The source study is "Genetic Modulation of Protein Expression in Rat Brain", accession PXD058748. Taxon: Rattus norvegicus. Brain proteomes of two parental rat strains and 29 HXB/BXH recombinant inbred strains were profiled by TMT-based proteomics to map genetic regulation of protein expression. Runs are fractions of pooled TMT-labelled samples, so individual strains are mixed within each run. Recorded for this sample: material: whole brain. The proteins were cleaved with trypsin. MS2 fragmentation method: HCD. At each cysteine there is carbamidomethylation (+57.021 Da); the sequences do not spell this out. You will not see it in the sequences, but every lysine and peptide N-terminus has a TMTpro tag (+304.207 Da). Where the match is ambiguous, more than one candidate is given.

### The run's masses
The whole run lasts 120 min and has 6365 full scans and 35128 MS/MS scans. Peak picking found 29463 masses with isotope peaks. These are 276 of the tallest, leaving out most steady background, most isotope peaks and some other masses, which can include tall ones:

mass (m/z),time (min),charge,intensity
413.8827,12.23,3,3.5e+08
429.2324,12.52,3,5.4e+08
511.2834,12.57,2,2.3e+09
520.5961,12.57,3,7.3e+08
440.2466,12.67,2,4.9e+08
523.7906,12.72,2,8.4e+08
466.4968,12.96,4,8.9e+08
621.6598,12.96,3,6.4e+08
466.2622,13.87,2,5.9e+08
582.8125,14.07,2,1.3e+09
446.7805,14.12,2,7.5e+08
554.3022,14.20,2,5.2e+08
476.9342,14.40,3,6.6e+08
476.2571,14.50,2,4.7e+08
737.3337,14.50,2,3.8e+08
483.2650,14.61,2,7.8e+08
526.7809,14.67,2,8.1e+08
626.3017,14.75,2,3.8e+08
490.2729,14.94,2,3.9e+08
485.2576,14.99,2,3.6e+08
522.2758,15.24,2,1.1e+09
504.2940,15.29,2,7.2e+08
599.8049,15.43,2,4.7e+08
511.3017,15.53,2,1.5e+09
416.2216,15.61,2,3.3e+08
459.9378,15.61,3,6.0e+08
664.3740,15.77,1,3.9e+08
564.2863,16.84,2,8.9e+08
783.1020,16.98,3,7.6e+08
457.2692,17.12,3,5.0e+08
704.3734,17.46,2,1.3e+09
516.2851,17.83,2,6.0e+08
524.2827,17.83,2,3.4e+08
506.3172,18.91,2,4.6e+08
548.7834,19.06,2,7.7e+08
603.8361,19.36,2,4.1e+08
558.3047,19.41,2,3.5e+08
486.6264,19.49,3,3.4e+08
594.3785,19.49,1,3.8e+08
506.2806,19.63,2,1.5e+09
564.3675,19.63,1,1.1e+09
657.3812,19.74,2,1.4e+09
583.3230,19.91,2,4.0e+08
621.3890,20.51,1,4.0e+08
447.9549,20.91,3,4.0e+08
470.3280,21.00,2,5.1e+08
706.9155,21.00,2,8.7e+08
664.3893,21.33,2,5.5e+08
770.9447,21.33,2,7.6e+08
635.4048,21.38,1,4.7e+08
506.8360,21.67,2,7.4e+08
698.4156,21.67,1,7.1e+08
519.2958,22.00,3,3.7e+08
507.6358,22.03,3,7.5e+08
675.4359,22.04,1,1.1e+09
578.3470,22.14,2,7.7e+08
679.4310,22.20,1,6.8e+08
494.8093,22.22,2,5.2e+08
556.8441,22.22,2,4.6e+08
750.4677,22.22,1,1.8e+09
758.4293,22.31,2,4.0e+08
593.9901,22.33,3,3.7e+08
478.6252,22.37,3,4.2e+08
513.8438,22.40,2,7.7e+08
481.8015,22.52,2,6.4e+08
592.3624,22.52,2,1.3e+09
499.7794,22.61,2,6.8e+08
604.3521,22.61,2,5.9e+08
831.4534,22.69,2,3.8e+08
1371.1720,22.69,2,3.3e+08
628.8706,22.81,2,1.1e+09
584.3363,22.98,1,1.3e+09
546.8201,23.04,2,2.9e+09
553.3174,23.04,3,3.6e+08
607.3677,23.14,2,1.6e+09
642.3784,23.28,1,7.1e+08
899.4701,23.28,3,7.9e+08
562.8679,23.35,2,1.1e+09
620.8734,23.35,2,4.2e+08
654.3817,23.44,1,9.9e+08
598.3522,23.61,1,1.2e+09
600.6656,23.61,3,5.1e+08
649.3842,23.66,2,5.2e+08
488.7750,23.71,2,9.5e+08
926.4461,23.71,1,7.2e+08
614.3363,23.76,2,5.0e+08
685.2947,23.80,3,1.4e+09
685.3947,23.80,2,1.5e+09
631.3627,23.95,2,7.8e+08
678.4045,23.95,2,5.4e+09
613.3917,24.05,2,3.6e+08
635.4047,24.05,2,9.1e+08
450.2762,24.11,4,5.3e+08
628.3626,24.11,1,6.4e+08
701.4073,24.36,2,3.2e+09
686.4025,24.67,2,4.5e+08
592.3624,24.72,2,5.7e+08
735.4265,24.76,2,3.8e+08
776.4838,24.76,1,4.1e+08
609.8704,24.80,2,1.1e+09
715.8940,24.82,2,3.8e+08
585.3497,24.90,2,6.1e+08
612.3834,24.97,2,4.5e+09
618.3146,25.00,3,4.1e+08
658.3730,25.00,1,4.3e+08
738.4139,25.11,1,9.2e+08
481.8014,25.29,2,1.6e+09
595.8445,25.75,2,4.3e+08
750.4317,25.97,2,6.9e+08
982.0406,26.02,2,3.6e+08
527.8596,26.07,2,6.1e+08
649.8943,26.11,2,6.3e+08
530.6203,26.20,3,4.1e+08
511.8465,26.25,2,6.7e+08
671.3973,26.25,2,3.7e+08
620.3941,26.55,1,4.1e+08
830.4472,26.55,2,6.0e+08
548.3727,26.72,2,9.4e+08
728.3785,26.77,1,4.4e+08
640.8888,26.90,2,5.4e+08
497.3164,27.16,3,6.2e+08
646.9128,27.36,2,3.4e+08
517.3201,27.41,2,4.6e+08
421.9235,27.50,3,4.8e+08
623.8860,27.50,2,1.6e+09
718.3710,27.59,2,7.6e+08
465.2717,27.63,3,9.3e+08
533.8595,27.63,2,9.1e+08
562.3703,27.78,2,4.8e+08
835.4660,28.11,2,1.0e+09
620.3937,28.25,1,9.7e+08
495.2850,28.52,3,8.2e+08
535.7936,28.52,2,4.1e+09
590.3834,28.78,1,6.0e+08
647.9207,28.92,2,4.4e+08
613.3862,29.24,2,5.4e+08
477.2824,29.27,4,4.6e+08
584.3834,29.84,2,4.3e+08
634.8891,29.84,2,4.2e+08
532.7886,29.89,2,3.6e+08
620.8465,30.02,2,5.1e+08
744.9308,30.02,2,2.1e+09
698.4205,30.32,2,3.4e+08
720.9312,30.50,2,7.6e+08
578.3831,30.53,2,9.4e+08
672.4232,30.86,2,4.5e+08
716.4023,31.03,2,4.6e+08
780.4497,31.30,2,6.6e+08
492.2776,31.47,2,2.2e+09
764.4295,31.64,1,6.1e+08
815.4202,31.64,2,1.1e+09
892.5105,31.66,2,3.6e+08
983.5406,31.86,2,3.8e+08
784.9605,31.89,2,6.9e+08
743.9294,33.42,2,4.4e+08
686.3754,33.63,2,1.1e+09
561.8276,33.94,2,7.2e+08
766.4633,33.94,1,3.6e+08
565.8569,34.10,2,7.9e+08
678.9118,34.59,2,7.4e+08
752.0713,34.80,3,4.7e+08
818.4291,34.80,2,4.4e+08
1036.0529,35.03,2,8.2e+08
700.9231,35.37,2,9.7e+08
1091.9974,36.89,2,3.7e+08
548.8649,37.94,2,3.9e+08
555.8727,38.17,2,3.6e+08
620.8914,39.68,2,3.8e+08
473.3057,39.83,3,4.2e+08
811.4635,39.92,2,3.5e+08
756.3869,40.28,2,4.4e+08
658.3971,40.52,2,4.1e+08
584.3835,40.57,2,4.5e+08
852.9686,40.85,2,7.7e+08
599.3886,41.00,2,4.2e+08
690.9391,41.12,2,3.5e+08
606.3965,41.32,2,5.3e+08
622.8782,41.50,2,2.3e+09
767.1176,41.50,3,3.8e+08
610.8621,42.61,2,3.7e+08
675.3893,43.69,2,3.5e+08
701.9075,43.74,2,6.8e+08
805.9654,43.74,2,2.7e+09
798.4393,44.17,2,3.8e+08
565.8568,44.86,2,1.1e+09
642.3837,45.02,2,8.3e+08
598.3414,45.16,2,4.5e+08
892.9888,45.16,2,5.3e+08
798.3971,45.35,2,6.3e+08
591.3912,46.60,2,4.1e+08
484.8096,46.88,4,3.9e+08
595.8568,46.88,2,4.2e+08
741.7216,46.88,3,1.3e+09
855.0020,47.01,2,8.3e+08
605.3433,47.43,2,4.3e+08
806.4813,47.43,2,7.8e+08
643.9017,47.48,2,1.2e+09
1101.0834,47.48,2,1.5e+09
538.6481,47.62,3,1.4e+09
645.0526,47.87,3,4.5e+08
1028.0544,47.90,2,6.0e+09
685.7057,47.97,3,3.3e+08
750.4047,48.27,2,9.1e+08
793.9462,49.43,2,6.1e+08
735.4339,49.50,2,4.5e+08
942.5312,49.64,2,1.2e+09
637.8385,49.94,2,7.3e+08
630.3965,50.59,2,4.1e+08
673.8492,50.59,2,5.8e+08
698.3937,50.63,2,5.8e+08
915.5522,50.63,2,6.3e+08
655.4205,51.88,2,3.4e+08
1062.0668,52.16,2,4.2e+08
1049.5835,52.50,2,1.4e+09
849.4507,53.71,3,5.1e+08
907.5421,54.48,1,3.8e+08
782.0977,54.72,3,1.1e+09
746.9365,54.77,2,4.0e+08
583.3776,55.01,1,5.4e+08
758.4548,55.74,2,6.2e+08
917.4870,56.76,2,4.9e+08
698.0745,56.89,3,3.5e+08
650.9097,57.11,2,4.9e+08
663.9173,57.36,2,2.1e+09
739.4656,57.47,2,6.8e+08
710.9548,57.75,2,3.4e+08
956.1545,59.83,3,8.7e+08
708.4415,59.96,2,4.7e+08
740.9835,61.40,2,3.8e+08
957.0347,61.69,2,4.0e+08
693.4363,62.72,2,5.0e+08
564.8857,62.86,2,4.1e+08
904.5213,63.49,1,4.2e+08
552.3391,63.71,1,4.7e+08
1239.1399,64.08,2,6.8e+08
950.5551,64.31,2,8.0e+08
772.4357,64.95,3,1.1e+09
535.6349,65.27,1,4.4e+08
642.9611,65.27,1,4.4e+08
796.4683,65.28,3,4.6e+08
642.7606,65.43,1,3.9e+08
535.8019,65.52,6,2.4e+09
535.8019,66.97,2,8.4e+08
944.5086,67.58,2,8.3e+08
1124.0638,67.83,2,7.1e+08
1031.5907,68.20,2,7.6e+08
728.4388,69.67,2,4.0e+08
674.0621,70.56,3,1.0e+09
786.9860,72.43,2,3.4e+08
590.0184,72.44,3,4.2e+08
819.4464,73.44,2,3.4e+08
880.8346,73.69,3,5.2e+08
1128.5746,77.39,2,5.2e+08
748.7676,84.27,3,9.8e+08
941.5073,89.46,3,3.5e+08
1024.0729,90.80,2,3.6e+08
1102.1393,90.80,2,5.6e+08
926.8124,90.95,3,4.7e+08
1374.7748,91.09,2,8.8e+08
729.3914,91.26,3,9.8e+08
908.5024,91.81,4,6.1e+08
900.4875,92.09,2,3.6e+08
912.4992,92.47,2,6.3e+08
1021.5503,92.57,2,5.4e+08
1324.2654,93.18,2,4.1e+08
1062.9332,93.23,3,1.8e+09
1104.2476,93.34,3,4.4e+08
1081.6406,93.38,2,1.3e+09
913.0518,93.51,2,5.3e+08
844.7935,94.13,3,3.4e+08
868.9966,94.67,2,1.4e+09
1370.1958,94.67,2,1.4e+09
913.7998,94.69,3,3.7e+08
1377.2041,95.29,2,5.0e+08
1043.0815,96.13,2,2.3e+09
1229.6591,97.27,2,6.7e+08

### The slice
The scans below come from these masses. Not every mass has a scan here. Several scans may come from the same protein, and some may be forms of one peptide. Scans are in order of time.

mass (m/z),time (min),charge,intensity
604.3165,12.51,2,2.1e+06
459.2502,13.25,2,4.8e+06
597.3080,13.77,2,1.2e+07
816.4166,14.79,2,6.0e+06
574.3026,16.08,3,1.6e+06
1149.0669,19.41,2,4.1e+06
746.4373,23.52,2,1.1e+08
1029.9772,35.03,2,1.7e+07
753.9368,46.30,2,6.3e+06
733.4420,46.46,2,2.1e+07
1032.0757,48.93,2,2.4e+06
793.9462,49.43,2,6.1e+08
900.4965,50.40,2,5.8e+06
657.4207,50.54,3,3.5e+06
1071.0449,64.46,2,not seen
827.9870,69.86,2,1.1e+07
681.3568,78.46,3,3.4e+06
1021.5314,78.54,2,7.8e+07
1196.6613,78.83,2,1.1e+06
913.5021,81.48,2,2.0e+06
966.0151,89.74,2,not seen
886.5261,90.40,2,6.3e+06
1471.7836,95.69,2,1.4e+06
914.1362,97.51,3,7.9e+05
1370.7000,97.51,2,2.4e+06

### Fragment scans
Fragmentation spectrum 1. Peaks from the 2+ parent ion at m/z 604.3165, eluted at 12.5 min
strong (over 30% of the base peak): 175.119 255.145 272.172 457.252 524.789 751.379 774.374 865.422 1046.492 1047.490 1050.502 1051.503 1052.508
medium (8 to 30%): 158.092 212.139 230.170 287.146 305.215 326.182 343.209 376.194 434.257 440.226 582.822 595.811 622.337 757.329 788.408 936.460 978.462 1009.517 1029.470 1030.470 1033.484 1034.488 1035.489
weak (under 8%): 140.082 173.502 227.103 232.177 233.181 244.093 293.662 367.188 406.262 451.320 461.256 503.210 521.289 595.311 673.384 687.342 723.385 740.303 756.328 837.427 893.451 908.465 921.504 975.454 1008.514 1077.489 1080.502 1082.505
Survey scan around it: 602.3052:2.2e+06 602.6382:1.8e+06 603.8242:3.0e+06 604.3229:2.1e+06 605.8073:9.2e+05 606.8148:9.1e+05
Best candidate: ESTENAPR
Confidence: almost certain
Other candidates: -
Fragment matches:
158.09,y(1)-NH3
175.12,y(1)
255.15,y(2)-NH3
272.17,y(2)
305.22,tag ion
326.18,y(3)-NH3
343.21,y(3)
406.26,a(1)
434.26,b(1)
440.23,y(4)-NH3
457.25,y(4)
521.29,b(2)
595.31,precursor-H2O++
622.34,b(3)
687.34,y(6)
723.39,a(4)
751.38,b(4)
774.37,y(7)
837.43,a(5)
865.42,b(5)
908.47,a(6)
936.46,b(6)

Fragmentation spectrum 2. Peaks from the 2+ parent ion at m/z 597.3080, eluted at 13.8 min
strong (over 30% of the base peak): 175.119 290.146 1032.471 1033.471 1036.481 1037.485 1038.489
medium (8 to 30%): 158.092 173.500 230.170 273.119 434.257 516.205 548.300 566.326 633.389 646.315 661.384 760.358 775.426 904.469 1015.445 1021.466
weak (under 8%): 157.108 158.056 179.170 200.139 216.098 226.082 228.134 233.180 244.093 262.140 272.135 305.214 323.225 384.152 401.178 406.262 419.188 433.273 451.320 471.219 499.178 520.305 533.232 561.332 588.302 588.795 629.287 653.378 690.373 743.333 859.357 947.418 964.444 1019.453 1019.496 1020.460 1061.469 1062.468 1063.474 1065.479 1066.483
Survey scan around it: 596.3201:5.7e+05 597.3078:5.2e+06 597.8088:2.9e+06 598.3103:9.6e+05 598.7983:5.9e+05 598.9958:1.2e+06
Best candidate: ENLNEDR
Confidence: almost certain
Other candidates: -
Fragment matches:
157.11,y(1)-H2O
158.09,y(1)-NH3
175.12,y(1)
200.14,int NL-CO
216.10,int NE-CO
226.08,int NE-H2O
228.13,int NL
244.09,int NE
272.14,y(2)-H2O
273.12,y(2)-NH3
290.15,y(2)
305.21,tag ion
401.18,y(3)-H2O
406.26,a(1)
419.19,y(3)
434.26,b(1)
471.22,int NLNE
516.21,y(4)-NH3
520.31,a(2)
533.23,y(4)
548.30,b(2)
588.30,precursor-H2O++
588.80,precursor-NH3++
629.29,y(5)-NH3
633.39,a(3)
646.32,y(5)
661.38,b(3)
743.33,y(6)-NH3
760.36,y(6)
775.43,b(4)
904.47,b(5)
1019.50,b(6)

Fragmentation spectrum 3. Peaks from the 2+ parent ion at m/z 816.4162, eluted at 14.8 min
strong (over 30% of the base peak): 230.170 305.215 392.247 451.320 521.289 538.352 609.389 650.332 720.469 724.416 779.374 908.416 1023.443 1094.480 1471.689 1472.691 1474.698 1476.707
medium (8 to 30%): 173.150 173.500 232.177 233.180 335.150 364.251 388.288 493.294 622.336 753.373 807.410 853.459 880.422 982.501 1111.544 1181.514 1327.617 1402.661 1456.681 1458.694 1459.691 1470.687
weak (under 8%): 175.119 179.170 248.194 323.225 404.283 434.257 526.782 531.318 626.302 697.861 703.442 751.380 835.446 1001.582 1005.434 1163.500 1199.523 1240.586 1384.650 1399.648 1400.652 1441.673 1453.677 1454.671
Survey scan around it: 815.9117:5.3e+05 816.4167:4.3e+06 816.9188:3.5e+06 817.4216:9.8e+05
Best candidate: SEEEEDASK
Confidence: almost certain
Other candidates: -
Fragment matches:
305.22,tag ion
364.25,a(1)
392.25,b(1)
451.32,y(1)
493.29,a(2)
521.29,b(2)
538.35,y(2)
609.39,y(3)
622.34,a(3)
650.33,b(3)
724.42,y(4)
751.38,a(4)
779.37,b(4)
807.41,precursor-H2O++
835.45,y(5)-H2O
853.46,y(5)
880.42,a(5)
908.42,b(5)
982.50,y(6)
1005.43,b(6)-H2O
1023.44,b(6)
1094.48,b(7)
1111.54,y(7)
1163.50,b(8)-H2O
1181.51,b(8)
1240.59,y(8)

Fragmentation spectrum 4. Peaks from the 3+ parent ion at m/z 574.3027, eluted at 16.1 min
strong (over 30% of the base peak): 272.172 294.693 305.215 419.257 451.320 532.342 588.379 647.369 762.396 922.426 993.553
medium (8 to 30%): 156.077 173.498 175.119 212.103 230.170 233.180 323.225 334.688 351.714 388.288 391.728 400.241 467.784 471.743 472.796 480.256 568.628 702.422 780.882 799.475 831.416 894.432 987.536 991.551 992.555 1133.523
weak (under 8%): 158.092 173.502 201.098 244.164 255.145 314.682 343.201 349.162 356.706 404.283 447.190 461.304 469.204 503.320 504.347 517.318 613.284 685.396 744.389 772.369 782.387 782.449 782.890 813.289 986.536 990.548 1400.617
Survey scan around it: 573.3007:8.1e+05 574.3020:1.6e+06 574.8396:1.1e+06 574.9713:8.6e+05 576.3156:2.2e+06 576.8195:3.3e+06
Best candidate: NIDDCPNHK
Confidence: almost certain
Other candidates: -
Fragment matches:
212.10,int PN
294.69,y(2)++
305.22,tag ion
343.20,y(3)-NH3++
349.16,int PNH
351.71,y(3)++
391.73,y(4)-NH3++
400.24,y(4)++
419.26,b(1)
451.32,y(1)
471.74,y(5)-NH3++
480.26,y(5)++
504.35,a(2)
532.34,b(2)
568.63,precursor-NH3+++
588.38,y(2)
647.37,b(3)
685.40,y(3)-NH3
702.42,y(3)
744.39,b(4)-H2O
762.40,b(4)
782.45,y(4)-NH3
799.48,y(4)
894.43,a(5)
922.43,b(5)
1133.52,b(7)

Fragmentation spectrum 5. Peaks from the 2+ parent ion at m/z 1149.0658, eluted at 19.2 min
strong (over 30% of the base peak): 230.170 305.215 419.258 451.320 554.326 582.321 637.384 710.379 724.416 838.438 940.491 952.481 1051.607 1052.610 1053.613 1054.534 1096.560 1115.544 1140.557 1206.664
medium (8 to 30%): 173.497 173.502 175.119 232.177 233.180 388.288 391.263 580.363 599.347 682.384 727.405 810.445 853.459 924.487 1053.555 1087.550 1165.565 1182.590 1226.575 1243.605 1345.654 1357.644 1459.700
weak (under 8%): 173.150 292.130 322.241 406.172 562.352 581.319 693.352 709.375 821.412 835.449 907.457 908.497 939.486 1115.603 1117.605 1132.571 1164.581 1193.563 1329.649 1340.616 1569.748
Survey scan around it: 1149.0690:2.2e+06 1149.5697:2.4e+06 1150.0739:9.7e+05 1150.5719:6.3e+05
Best candidate: NYQQNYQNSESGEK
Confidence: almost certain
Other candidates: -
Fragment matches:
292.13,int YQ
305.22,tag ion
391.26,a(1)
406.17,int QNY
419.26,b(1)
451.32,y(1)
554.33,a(2)
562.35,y(2)-H2O
580.36,y(2)
582.32,b(2)
637.38,y(3)
682.38,a(3)
693.35,b(3)-NH3
710.38,b(3)
724.42,y(4)
810.45,a(4)
821.41,b(4)-NH3
835.45,y(5)-H2O
838.44,b(4)
853.46,y(5)
924.49,a(5)
940.49,y(6)
952.48,b(5)
1054.53,y(7)
1087.55,a(6)
1115.54,b(6)
1140.56,precursor-NH3++
1164.58,y(8)-H2O
1165.57,y(8)-NH3
1182.59,y(8)
1226.58,b(7)-NH3
1243.61,b(7)
1329.65,a(8)
1340.62,b(8)-NH3
1345.65,y(9)
1357.64,b(8)
1459.70,y(10)
1569.75,y(11)-H2O

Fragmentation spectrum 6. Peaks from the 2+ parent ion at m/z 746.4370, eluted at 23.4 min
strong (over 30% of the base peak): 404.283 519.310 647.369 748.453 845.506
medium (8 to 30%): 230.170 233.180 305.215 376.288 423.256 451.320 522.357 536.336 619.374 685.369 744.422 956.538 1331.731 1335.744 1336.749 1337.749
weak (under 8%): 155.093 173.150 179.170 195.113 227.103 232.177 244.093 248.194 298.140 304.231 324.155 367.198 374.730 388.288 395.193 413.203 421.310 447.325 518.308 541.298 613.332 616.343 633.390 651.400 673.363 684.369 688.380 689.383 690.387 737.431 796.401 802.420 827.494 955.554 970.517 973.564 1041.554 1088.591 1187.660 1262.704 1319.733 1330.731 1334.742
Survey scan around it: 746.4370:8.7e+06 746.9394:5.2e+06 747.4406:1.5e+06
Best candidate: VDQPPEAK
Confidence: almost certain
Other candidates: -
Fragment matches:
195.11,int PP
227.10,int PE
244.09,int DQ
298.14,int PEA
305.22,tag ion
324.16,int PPE
374.73,y(4)++
376.29,a(1)
395.19,int PPEA
404.28,b(1)
423.26,y(5)++
451.32,y(1)
519.31,b(2)
522.36,y(2)
619.37,a(3)
633.39,y(3)-H2O
647.37,b(3)
651.40,y(3)
737.43,precursor-H2O++
744.42,b(4)
748.45,y(4)
827.49,y(5)-H2O
845.51,y(5)
955.55,y(6)-H2O
956.54,y(6)-NH3
970.52,b(6)
973.56,y(6)
1041.55,b(7)
1088.59,y(7)

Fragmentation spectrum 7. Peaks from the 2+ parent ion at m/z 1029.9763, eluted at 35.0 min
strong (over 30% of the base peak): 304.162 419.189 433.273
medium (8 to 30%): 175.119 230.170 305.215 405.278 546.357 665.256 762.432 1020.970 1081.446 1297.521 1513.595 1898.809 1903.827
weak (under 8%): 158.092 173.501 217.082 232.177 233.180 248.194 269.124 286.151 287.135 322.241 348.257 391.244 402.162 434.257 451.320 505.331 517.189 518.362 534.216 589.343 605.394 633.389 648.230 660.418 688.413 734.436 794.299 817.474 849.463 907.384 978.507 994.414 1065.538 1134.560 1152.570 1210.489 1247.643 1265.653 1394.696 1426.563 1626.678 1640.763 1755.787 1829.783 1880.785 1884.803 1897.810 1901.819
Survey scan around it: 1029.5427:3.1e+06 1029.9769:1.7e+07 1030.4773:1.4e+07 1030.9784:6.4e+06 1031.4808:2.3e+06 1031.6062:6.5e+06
Best candidate: QLSESESSLEMDDER
Confidence: almost certain
Other candidates: -
Fragment matches:
158.09,y(1)-NH3
175.12,y(1)
217.08,int SE
286.15,y(2)-H2O
287.14,y(2)-NH3
304.16,y(2)
305.22,tag ion
402.16,y(3)-NH3
405.28,a(1)
419.19,y(3)
433.27,b(1)
517.19,y(4)-NH3
518.36,a(2)
534.22,y(4)
546.36,b(2)
605.39,a(3)
633.39,b(3)
648.23,y(5)-NH3
665.26,y(5)
734.44,a(4)
762.43,b(4)
794.30,y(6)
849.46,b(5)
907.38,y(7)
978.51,b(6)
994.41,y(8)
1020.97,precursor-H2O++
1065.54,b(7)
1081.45,y(9)
1134.56,b(8)-H2O
1152.57,b(8)
1210.49,y(10)
1247.64,b(9)-H2O
1265.65,b(9)
1297.52,y(11)
1394.70,b(10)
1426.56,y(12)
1513.60,y(13)
1626.68,y(14)
1640.76,b(12)
1755.79,b(13)

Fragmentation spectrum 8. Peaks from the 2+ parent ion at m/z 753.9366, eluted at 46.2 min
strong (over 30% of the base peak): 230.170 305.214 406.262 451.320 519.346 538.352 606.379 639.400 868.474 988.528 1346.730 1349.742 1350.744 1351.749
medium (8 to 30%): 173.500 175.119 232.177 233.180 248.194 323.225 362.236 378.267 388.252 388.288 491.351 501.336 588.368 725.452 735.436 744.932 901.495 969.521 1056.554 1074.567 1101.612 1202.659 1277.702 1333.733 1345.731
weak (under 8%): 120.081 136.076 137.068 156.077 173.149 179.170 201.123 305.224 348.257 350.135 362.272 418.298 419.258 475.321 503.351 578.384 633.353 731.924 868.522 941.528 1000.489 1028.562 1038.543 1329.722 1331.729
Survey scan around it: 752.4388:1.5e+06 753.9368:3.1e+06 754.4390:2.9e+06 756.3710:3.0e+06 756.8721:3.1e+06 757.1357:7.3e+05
Best candidate: TLSFDTSK
Confidence: almost certain
Other candidates: -
Fragment matches:
120.08,imm F
201.12,int LS
305.21,tag ion
350.14,int SFD
378.27,a(1)
406.26,b(1)
451.32,y(1)
491.35,a(2)
501.34,b(2)-H2O
519.35,b(2)
538.35,y(2)
578.38,a(3)
588.37,b(3)-H2O
606.38,b(3)
639.40,y(3)
735.44,b(4)-H2O
744.93,precursor-H2O++
868.47,b(5)
901.50,y(5)
941.53,a(6)
969.52,b(6)
988.53,y(6)
1028.56,a(7)
1038.54,b(7)-H2O
1056.55,b(7)
1101.61,y(7)

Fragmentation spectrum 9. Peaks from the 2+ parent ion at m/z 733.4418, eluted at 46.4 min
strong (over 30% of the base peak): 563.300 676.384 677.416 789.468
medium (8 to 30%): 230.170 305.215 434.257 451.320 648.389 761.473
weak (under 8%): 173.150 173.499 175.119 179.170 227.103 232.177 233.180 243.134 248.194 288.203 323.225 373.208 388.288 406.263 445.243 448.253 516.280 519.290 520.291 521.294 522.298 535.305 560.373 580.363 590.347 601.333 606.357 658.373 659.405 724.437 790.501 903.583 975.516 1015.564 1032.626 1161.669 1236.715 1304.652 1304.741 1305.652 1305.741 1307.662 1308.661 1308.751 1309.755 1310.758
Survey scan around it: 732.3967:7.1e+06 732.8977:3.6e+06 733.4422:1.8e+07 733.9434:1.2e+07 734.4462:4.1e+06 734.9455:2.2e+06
Best candidate: EELIPEK
Confidence: more likely than not
Other candidates: EELLPEK, less likely
Fragment matches, taking the likeliest candidate:
227.10,int PE
243.13,int EL
305.22,tag ion
406.26,a(1)
434.26,b(1)
451.32,y(1)
535.31,a(2)
563.30,b(2)
580.36,y(2)
648.39,a(3)
658.37,b(3)-H2O
659.41,y(3)-H2O
676.38,b(3)
677.42,y(3)
724.44,precursor-H2O++
761.47,a(4)
789.47,b(4)
790.50,y(4)
903.58,y(5)
1015.56,b(6)
1032.63,y(6)

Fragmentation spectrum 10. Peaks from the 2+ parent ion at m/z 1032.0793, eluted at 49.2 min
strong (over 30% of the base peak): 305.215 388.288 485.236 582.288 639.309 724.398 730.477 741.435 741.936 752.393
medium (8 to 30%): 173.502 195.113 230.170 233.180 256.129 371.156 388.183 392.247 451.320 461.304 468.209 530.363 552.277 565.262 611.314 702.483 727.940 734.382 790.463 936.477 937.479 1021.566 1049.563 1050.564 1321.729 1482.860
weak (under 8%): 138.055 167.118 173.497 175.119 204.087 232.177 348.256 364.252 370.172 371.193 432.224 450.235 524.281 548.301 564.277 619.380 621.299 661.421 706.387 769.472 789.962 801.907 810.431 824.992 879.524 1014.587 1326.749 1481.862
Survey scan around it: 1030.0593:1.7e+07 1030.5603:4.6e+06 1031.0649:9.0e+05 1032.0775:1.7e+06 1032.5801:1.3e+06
Best candidate: SCSIPSIKPPPGTN
Confidence: almost certain
Other candidates: -
Fragment matches:
167.12,int PP-CO
195.11,int PP
256.13,int PGT
305.22,tag ion
364.25,a(1)
370.17,y(4)-H2O
371.16,y(4)-NH3
388.18,y(4)
392.25,b(1)
450.24,int PPPGT
468.21,y(5)-NH3
485.24,y(5)
524.28,a(2)
530.36,int KP
552.28,b(2)
564.28,y(6)-H2O
565.26,y(6)-NH3
582.29,y(6)
611.31,a(3)
621.30,b(3)-H2O
639.31,b(3)
724.40,a(4)
730.48,int PSIK
734.38,b(4)-H2O
741.44,b(8)++
741.94,b(8)++ 13C
752.39,b(4)
789.96,b(9)++
790.46,b(9)++ 13C
936.48,b(6)
937.48,b(6) 13C
1014.59,y(7)
1021.57,a(7)
1049.56,b(7)
1050.56,b(7) 13C
1481.86,b(8)
1482.86,b(8) 13C

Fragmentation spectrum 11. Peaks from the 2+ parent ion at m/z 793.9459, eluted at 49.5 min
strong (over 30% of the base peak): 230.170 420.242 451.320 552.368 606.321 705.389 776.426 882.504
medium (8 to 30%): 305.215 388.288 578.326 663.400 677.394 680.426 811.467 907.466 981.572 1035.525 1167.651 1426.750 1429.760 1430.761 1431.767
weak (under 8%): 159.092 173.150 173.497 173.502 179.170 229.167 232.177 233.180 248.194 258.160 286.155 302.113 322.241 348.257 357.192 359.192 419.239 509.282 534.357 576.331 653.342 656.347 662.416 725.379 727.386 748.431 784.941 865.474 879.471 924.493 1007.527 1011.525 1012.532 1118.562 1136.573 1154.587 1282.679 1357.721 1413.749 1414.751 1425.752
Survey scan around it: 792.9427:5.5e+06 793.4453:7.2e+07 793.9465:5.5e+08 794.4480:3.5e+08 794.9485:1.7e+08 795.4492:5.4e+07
Best candidate: DWVAMQTK
Confidence: almost certain
Other candidates: -
Fragment matches:
159.09,imm W
258.16,int WV-CO
286.16,int WV
305.22,tag ion
357.19,int WVA
420.24,b(1)
451.32,y(1)
534.36,y(2)-H2O
552.37,y(2)
578.33,a(2)
606.32,b(2)
662.42,y(3)-H2O
663.40,y(3)-NH3
677.39,a(3)
680.43,y(3)
705.39,b(3)
748.43,a(4)
776.43,b(4)
784.94,precursor-H2O++
811.47,y(4)
865.47,y(5)-NH3
879.47,a(5)
882.50,y(5)
907.47,b(5)
981.57,y(6)
1007.53,a(6)
1035.53,b(6)
1118.56,b(7)-H2O
1136.57,b(7)
1167.65,y(7)

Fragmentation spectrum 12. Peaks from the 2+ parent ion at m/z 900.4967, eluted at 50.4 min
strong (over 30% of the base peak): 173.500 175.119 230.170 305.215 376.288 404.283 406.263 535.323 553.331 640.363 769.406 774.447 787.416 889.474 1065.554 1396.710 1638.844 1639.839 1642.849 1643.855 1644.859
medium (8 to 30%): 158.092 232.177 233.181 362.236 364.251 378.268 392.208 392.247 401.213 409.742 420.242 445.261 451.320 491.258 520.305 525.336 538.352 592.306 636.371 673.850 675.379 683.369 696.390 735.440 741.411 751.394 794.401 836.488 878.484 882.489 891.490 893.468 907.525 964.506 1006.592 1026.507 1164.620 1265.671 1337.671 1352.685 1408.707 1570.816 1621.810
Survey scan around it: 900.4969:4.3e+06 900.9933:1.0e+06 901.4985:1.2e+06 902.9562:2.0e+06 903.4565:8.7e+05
Best candidate: VMTVTAVTTTATSGR
Confidence: almost certain
Other candidates: -
Fragment matches:
158.09,y(1)-NH3
175.12,y(1)
305.22,tag ion
376.29,a(1)
404.28,b(1)
491.26,y(5)
535.32,b(2)
592.31,y(6)
636.37,b(3)
735.44,b(4)
794.40,y(8)
836.49,b(5)
891.49,precursor-H2O++
893.47,y(9)
907.53,b(6)
964.51,y(10)
1006.59,b(7)
1065.55,y(11)
1164.62,y(12)
1265.67,y(13)
1396.71,y(14)

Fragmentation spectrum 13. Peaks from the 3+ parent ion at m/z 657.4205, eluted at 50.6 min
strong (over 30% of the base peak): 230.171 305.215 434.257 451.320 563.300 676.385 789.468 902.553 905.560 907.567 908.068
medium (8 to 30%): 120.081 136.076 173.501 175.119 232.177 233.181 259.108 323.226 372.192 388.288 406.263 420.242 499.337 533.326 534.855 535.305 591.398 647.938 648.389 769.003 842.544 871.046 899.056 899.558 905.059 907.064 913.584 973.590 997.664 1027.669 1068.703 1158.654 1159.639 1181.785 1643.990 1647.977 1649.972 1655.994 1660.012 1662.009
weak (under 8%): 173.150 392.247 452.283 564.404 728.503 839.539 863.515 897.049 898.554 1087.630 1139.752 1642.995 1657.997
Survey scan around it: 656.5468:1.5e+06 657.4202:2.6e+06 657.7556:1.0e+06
Best candidate: EEILLANKK
Confidence: almost certain
Other candidates: -
Fragment matches:
305.22,tag ion
406.26,a(1)
434.26,b(1)
451.32,y(1)
499.34,y(3)++
534.86,y(4)++
535.31,a(2)
563.30,b(2)
591.40,y(5)++
647.94,y(6)++
648.39,a(3)
676.39,b(3)
769.00,y(8)++
789.47,b(4)
902.55,b(5)
973.59,b(6)
997.66,y(3)
1068.70,y(4)
1087.63,b(7)
1181.79,y(5)

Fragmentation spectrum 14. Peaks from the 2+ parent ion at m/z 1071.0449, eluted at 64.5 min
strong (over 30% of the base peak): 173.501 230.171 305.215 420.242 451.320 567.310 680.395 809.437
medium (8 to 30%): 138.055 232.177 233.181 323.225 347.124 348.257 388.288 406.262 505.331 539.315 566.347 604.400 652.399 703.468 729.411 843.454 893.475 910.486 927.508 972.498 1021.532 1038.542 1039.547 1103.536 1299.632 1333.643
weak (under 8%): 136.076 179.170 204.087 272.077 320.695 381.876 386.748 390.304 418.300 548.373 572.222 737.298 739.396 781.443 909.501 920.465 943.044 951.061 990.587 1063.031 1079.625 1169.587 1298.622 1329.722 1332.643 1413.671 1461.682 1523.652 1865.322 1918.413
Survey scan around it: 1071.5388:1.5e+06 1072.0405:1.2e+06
Best candidate: DFIETQMENYDK
Confidence: almost certain
Other candidates: -
Fragment matches:
136.08,imm Y
305.22,tag ion
420.24,b(1)
451.32,y(1)
539.32,a(2)
566.35,y(2)
567.31,b(2)
652.40,a(3)
680.40,b(3)
729.41,y(3)
781.44,a(4)
809.44,b(4)
843.45,y(4)
910.49,b(5)
972.50,y(5)
1038.54,b(6)
1039.55,b(6) 13C
1103.54,y(6)
1169.59,b(7)
1298.62,b(8)
1332.64,y(8)
1333.64,y(8) 13C
1461.68,y(9)

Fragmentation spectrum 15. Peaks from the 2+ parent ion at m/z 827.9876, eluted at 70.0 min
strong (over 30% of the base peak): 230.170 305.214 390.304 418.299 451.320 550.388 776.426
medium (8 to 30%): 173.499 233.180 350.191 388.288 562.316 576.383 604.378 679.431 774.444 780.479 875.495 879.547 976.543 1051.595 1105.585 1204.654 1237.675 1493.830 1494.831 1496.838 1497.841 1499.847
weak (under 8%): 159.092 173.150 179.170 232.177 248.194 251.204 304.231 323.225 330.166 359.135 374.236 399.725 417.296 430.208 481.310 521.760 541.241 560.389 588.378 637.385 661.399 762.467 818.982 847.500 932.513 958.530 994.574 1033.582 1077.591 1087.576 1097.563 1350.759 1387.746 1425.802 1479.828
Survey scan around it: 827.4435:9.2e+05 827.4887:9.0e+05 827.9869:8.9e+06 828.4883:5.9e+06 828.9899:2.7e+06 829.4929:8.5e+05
Best candidate: LWGDVTEVK
Confidence: almost certain
Other candidates: -
Fragment matches:
159.09,imm W
305.21,tag ion
330.17,int VTE
359.14,int WGD
390.30,a(1)
418.30,b(1)
451.32,y(1)
550.39,y(2)
576.38,a(2)
604.38,b(2)
661.40,b(3)
679.43,y(3)
762.47,y(4)-H2O
776.43,b(4)
780.48,y(4)
818.98,precursor-H2O++
847.50,a(5)
875.50,b(5)
879.55,y(5)
958.53,b(6)-H2O
976.54,b(6)
994.57,y(6)
1033.58,y(7)-H2O
1051.60,y(7)
1077.59,a(7)
1087.58,b(7)-H2O
1105.59,b(7)
1204.65,b(8)
1237.68,y(8)

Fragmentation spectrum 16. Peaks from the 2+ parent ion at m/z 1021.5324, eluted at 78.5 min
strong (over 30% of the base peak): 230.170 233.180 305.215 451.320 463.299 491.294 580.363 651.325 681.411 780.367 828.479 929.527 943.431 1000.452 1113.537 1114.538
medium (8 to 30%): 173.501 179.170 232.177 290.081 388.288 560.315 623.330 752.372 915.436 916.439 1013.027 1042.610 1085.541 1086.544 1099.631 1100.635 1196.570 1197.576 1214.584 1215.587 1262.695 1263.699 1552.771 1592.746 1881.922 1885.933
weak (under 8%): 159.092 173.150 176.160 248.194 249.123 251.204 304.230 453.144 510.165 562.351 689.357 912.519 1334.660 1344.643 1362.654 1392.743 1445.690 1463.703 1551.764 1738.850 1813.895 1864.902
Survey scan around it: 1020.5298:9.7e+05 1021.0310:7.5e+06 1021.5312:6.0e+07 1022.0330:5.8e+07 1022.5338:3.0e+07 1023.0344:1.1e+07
Best candidate: WCEYGLTFTEK
Confidence: almost certain
Other candidates: -
Fragment matches:
159.09,imm W
249.12,int TF
290.08,int CE
305.22,tag ion
451.32,y(1)
453.14,int CEY
463.30,a(1)
491.29,b(1)
510.17,int CEYG
562.35,y(2)-H2O
580.36,y(2)
623.33,a(2)
651.33,b(2)
681.41,y(3)
752.37,a(3)
780.37,b(3)
828.48,y(4)
915.44,a(4)
916.44,a(4) 13C
929.53,y(5)
943.43,b(4)
1000.45,b(5)
1013.03,precursor-NH3++
1042.61,y(6)
1085.54,a(6)
1099.63,y(7)
1100.64,y(7) 13C
1113.54,b(6)
1114.54,b(6) 13C
1196.57,b(7)-H2O
1197.58,b(7)-H2O 13C
1214.58,b(7)
1215.59,b(7) 13C
1262.70,y(8)
1551.76,y(10)
1552.77,y(10) 13C

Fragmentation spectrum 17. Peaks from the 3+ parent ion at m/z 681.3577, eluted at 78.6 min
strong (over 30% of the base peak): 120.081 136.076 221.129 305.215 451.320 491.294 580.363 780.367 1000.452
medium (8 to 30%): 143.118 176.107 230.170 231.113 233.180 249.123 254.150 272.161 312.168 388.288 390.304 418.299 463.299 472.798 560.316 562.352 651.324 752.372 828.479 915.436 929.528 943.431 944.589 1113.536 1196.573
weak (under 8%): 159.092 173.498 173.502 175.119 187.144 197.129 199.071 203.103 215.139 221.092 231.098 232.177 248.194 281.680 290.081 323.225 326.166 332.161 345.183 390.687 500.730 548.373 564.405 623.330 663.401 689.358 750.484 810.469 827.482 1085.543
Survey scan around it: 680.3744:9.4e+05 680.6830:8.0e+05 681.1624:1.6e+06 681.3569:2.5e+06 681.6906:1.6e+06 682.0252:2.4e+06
The same neutral mass as scan 16, in a different charge state and at about the same time. Shared peaks include that scan's b(3), b(4), b(5), b(6), y(1), y(2), y(4) and y(5).
Best candidate: WCEYGLTFTEK
Confidence: almost certain
Other candidates: -
Fragment matches:
120.08,imm F
136.08,imm Y
159.09,imm W
187.14,int LT-CO
197.13,int LT-H2O
203.10,int TE-CO
215.14,int LT
221.09,int YG
221.13,int TF-CO
231.10,int TE
231.11,int TF-H2O
249.12,int TF
254.15,int GLT-H2O
272.16,int GLT
281.68,y(2)-H2O++
290.08,int CE
305.22,tag ion
451.32,y(1)
463.30,a(1)
491.29,b(1)
562.35,y(2)-H2O
580.36,y(2)
623.33,a(2)
651.32,b(2)
663.40,y(3)-H2O
752.37,a(3)
780.37,b(3)
810.47,y(4)-H2O
828.48,y(4)
915.44,a(4)
929.53,y(5)
943.43,b(4)
1000.45,b(5)
1085.54,a(6)
1113.54,b(6)
1196.57,b(7)-H2O

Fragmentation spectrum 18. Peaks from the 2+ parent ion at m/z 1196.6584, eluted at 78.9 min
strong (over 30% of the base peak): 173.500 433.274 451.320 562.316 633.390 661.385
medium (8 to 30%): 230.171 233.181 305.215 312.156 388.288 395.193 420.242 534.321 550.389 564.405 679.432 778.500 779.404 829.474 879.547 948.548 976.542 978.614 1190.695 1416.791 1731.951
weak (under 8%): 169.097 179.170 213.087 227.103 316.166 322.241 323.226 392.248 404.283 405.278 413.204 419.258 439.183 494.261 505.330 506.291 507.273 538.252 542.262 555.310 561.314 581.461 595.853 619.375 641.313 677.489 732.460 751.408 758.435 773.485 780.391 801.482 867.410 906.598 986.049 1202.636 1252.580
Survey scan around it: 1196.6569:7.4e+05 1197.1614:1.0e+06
Best candidate: QEVPAFPEPDVTVEVK
Confidence: highly likely
Other candidates: -
Fragment matches:
169.10,int PA
213.09,int PD
227.10,int PE
305.22,tag ion
312.16,int PDV
316.17,int PAF
405.28,a(1)
413.20,int PDVT
433.27,b(1)
439.18,int PEPD
451.32,y(1)
534.32,a(2)
538.25,int PEPDV
542.26,int PAFPE
550.39,y(2)
562.32,b(2)
595.85,y(8)++
633.39,a(3)
641.31,int PDVTVE
661.39,b(3)
679.43,y(3)
758.44,b(4)
778.50,y(4)
801.48,a(5)
829.47,b(5)
879.55,y(5)
948.55,a(6)
976.54,b(6)
978.61,y(6)
1190.70,y(8)
1202.64,b(8)
1416.79,y(10)
1731.95,y(13)

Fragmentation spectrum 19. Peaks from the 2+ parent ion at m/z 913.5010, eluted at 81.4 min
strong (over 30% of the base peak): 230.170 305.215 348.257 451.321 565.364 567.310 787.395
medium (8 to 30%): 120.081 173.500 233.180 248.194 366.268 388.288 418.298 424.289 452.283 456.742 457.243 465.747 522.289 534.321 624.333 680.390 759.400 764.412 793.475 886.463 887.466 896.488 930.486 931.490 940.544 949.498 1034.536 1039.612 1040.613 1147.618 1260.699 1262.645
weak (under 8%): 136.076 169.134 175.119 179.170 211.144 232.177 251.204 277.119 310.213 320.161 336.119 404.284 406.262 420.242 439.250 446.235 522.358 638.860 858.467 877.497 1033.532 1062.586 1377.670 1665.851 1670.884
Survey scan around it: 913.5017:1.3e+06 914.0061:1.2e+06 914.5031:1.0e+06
Best candidate: FDGYVFLDNK
Confidence: almost certain
Other candidates: -
Fragment matches:
120.08,imm F
136.08,imm Y
305.22,tag ion
320.16,int GYV
336.12,int DGY
424.29,a(1)
451.32,y(1)
452.28,b(1)
565.36,y(2)
567.31,b(2)
624.33,b(3)
680.39,y(3)
759.40,a(4)
787.40,b(4)
793.48,y(4)
858.47,a(5)
886.46,b(5)
940.54,y(5)
1033.53,b(6)
1039.61,y(6)
1040.61,y(6) 13C

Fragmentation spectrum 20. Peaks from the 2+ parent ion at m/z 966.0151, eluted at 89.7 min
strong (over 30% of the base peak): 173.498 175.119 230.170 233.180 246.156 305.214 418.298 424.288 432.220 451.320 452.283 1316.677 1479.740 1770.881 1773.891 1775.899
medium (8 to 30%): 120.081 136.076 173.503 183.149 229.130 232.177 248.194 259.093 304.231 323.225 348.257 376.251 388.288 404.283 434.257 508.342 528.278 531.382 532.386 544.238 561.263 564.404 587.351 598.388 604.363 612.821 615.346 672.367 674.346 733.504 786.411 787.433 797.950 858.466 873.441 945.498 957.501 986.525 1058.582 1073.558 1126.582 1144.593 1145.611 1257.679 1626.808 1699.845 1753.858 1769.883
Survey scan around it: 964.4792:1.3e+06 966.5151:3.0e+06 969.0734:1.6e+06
Best candidate: FYGNSLSAILEGEAR
Confidence: almost certain
Other candidates: -
Fragment matches:
120.08,imm F
136.08,imm Y
175.12,y(1)
229.13,y(2)-NH3
246.16,y(2)
305.21,tag ion
424.29,a(1)
432.22,y(4)
452.28,b(1)
544.24,y(5)-NH3
561.26,y(5)
587.35,a(2)
615.35,b(2)
672.37,b(3)
674.35,y(6)
786.41,b(4)
787.43,y(7)
858.47,y(8)
873.44,b(5)
945.50,y(9)
957.50,precursor-NH3++
986.53,b(6)
1058.58,y(10)
1073.56,b(7)
1126.58,b(8)-H2O
1144.59,b(8)
1145.61,y(11)
1257.68,b(9)
1316.68,y(13)
1479.74,y(14)

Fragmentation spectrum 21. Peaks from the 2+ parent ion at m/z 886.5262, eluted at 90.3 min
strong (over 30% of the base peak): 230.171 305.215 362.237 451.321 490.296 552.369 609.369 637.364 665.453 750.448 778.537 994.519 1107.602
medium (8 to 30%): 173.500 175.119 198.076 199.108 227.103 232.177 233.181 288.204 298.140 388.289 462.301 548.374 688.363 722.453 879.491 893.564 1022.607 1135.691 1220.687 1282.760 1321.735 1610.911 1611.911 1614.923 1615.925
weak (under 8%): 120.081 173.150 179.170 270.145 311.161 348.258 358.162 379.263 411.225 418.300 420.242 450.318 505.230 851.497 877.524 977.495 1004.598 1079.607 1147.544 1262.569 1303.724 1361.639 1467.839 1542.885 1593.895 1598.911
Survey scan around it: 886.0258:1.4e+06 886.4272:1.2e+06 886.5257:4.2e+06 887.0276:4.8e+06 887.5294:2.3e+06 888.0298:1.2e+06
Best candidate: GQFIEDLITK
Confidence: almost certain
Other candidates: -
Fragment matches:
120.08,imm F
305.22,tag ion
358.16,int IED
362.24,b(1)
451.32,y(1)
462.30,a(2)
490.30,b(2)
505.23,int FIED
552.37,y(2)
609.37,a(3)
637.36,b(3)
665.45,y(3)
722.45,a(4)
750.45,b(4)
778.54,y(4)
851.50,a(5)
877.52,precursor-H2O++
879.49,b(5)
893.56,y(5)
977.50,b(6)-NH3
994.52,b(6)
1004.60,y(6)-H2O
1022.61,y(6)
1079.61,a(7)
1107.60,b(7)
1135.69,y(7)
1220.69,b(8)
1282.76,y(8)
1303.72,b(9)-H2O
1321.74,b(9)

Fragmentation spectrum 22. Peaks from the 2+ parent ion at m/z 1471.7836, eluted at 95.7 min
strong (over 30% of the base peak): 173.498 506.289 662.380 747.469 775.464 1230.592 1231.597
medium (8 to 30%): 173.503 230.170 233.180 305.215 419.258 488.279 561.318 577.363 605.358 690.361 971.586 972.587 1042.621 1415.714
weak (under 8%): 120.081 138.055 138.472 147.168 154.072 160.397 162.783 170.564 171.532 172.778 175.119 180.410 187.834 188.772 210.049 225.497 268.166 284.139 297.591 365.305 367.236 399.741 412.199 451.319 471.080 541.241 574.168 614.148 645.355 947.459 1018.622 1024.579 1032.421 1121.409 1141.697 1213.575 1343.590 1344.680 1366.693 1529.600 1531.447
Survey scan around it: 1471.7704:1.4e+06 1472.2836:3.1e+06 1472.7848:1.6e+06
Best candidate: NSVGLPVAVQCVALPWQEELCLR
Confidence: almost certain
Other candidates: -
Fragment matches:
175.12,y(1)
268.17,int GLP
284.14,int PW
305.22,tag ion
367.24,int VGLP
412.20,int PWQ
419.26,b(1)
488.28,b(2)-H2O
506.29,b(2)
541.24,int PWQE
561.32,y(4)
577.36,a(3)
605.36,b(3)
645.36,b(4)-NH3
662.38,b(4)
690.36,y(5)
747.47,a(5)
775.46,b(5)
947.46,y(7)
971.59,b(7)
972.59,b(7) 13C
1042.62,b(8)
1141.70,b(9)
1213.58,y(9)-NH3
1230.59,y(9)
1231.60,y(9) 13C

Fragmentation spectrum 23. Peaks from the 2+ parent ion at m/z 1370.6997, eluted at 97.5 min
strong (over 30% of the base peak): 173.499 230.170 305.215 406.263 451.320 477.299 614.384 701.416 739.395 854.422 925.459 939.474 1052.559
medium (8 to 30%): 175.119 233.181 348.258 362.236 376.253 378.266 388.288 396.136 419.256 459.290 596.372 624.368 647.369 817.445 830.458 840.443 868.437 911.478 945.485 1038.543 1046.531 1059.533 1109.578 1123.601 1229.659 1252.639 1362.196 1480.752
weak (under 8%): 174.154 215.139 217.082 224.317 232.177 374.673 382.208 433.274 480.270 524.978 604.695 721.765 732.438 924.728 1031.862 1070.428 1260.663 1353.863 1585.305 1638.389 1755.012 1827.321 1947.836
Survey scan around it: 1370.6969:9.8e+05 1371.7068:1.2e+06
Best candidate: TAFDEAIAELDTLSEESYK
Confidence: highly likely
Other candidates: -
Fragment matches:
215.14,int TL
217.08,int DT
305.22,tag ion
378.27,a(1)
406.26,b(1)
451.32,y(1)
459.29,b(2)-H2O
477.30,b(2)
596.37,a(3)
614.38,y(2)
624.37,b(3)
701.42,y(3)
739.40,b(4)
830.46,y(4)
840.44,a(5)
868.44,b(5)
911.48,a(6)
939.47,b(6)
1046.53,y(6)
1052.56,b(7)
1123.60,b(8)
1252.64,b(9)
1260.66,y(8)
1362.20,precursor-NH3++
1480.75,b(11)

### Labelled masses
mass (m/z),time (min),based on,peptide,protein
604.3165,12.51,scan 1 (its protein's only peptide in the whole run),ESTENAPR,Npy (rests on one peptide)
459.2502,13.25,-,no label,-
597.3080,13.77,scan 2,ENLNEDR,Upf3b
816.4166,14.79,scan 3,SEEEEDASK,Rtca
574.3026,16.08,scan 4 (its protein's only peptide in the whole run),NIDDCPNHK,Notch2 (rests on one peptide)
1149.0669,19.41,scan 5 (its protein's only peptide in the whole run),NYQQNYQNSESGEK,Ybx1 (rests on one peptide)
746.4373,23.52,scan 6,VDQPPEAK,Hsph1
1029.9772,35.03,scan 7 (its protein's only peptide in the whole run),QLSESESSLEMDDER,Ccdc6 (rests on one peptide)
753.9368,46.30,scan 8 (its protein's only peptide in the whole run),TLSFDTSK,Rab11fip2 (rests on one peptide)
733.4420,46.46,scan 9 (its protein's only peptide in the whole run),EELIPEK (I or L uncertain),Naa15 (rests on one peptide)
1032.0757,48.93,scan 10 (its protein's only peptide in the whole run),SCSIPSIKPPPGTN,Krt222 (rests on one peptide)
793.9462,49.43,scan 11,DWVAMQTK,Cox4i1
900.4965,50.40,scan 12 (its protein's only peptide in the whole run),VMTVTAVTTTATSGR,Hdgfl2 (rests on one peptide)
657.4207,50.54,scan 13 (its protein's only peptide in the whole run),EEILLANKK,Aldh18a1 (rests on one peptide)
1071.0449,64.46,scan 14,DFIETQMENYDK,Kcnn2
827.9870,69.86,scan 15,LWGDVTEVK,Shank2
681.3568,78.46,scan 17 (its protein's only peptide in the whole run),WCEYGLTFTEK,Vdac2 (rests on one peptide)
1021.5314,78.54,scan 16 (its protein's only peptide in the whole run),WCEYGLTFTEK,Vdac2 (rests on one peptide)
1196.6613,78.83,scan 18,QEVPAFPEPDVTVEVK,Trip4
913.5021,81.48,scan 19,FDGYVFLDNK,Upf3b
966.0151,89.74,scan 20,FYGNSLSAILEGEAR,Osbpl8
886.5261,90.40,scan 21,GQFIEDLITK,Trip4
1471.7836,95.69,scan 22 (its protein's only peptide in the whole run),NSVGLPVAVQCVALPWQEELCLR,Faah (rests on one peptide)
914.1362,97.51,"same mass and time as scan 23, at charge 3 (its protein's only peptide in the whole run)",TAFDEAIAELDTLSEESYK,Ywhaz (rests on one peptide)
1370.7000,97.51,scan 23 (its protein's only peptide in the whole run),TAFDEAIAELDTLSEESYK,Ywhaz (rests on one peptide)

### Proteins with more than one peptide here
- Scans 2 and 19: 2 peptides of UPF3B, regulator of nonsense mediated mRNA decay (Upf3b, A0A0U1RRP3). These scans cover residues 114-123 and 307-313 of its 485 residues.
- Scans 18 and 21: 2 peptides of Thyroid hormone receptor interactor 4 (Trip4, A0ABK0LWZ7). These scans cover residues 216-225 and 268-283 of its 736 residues.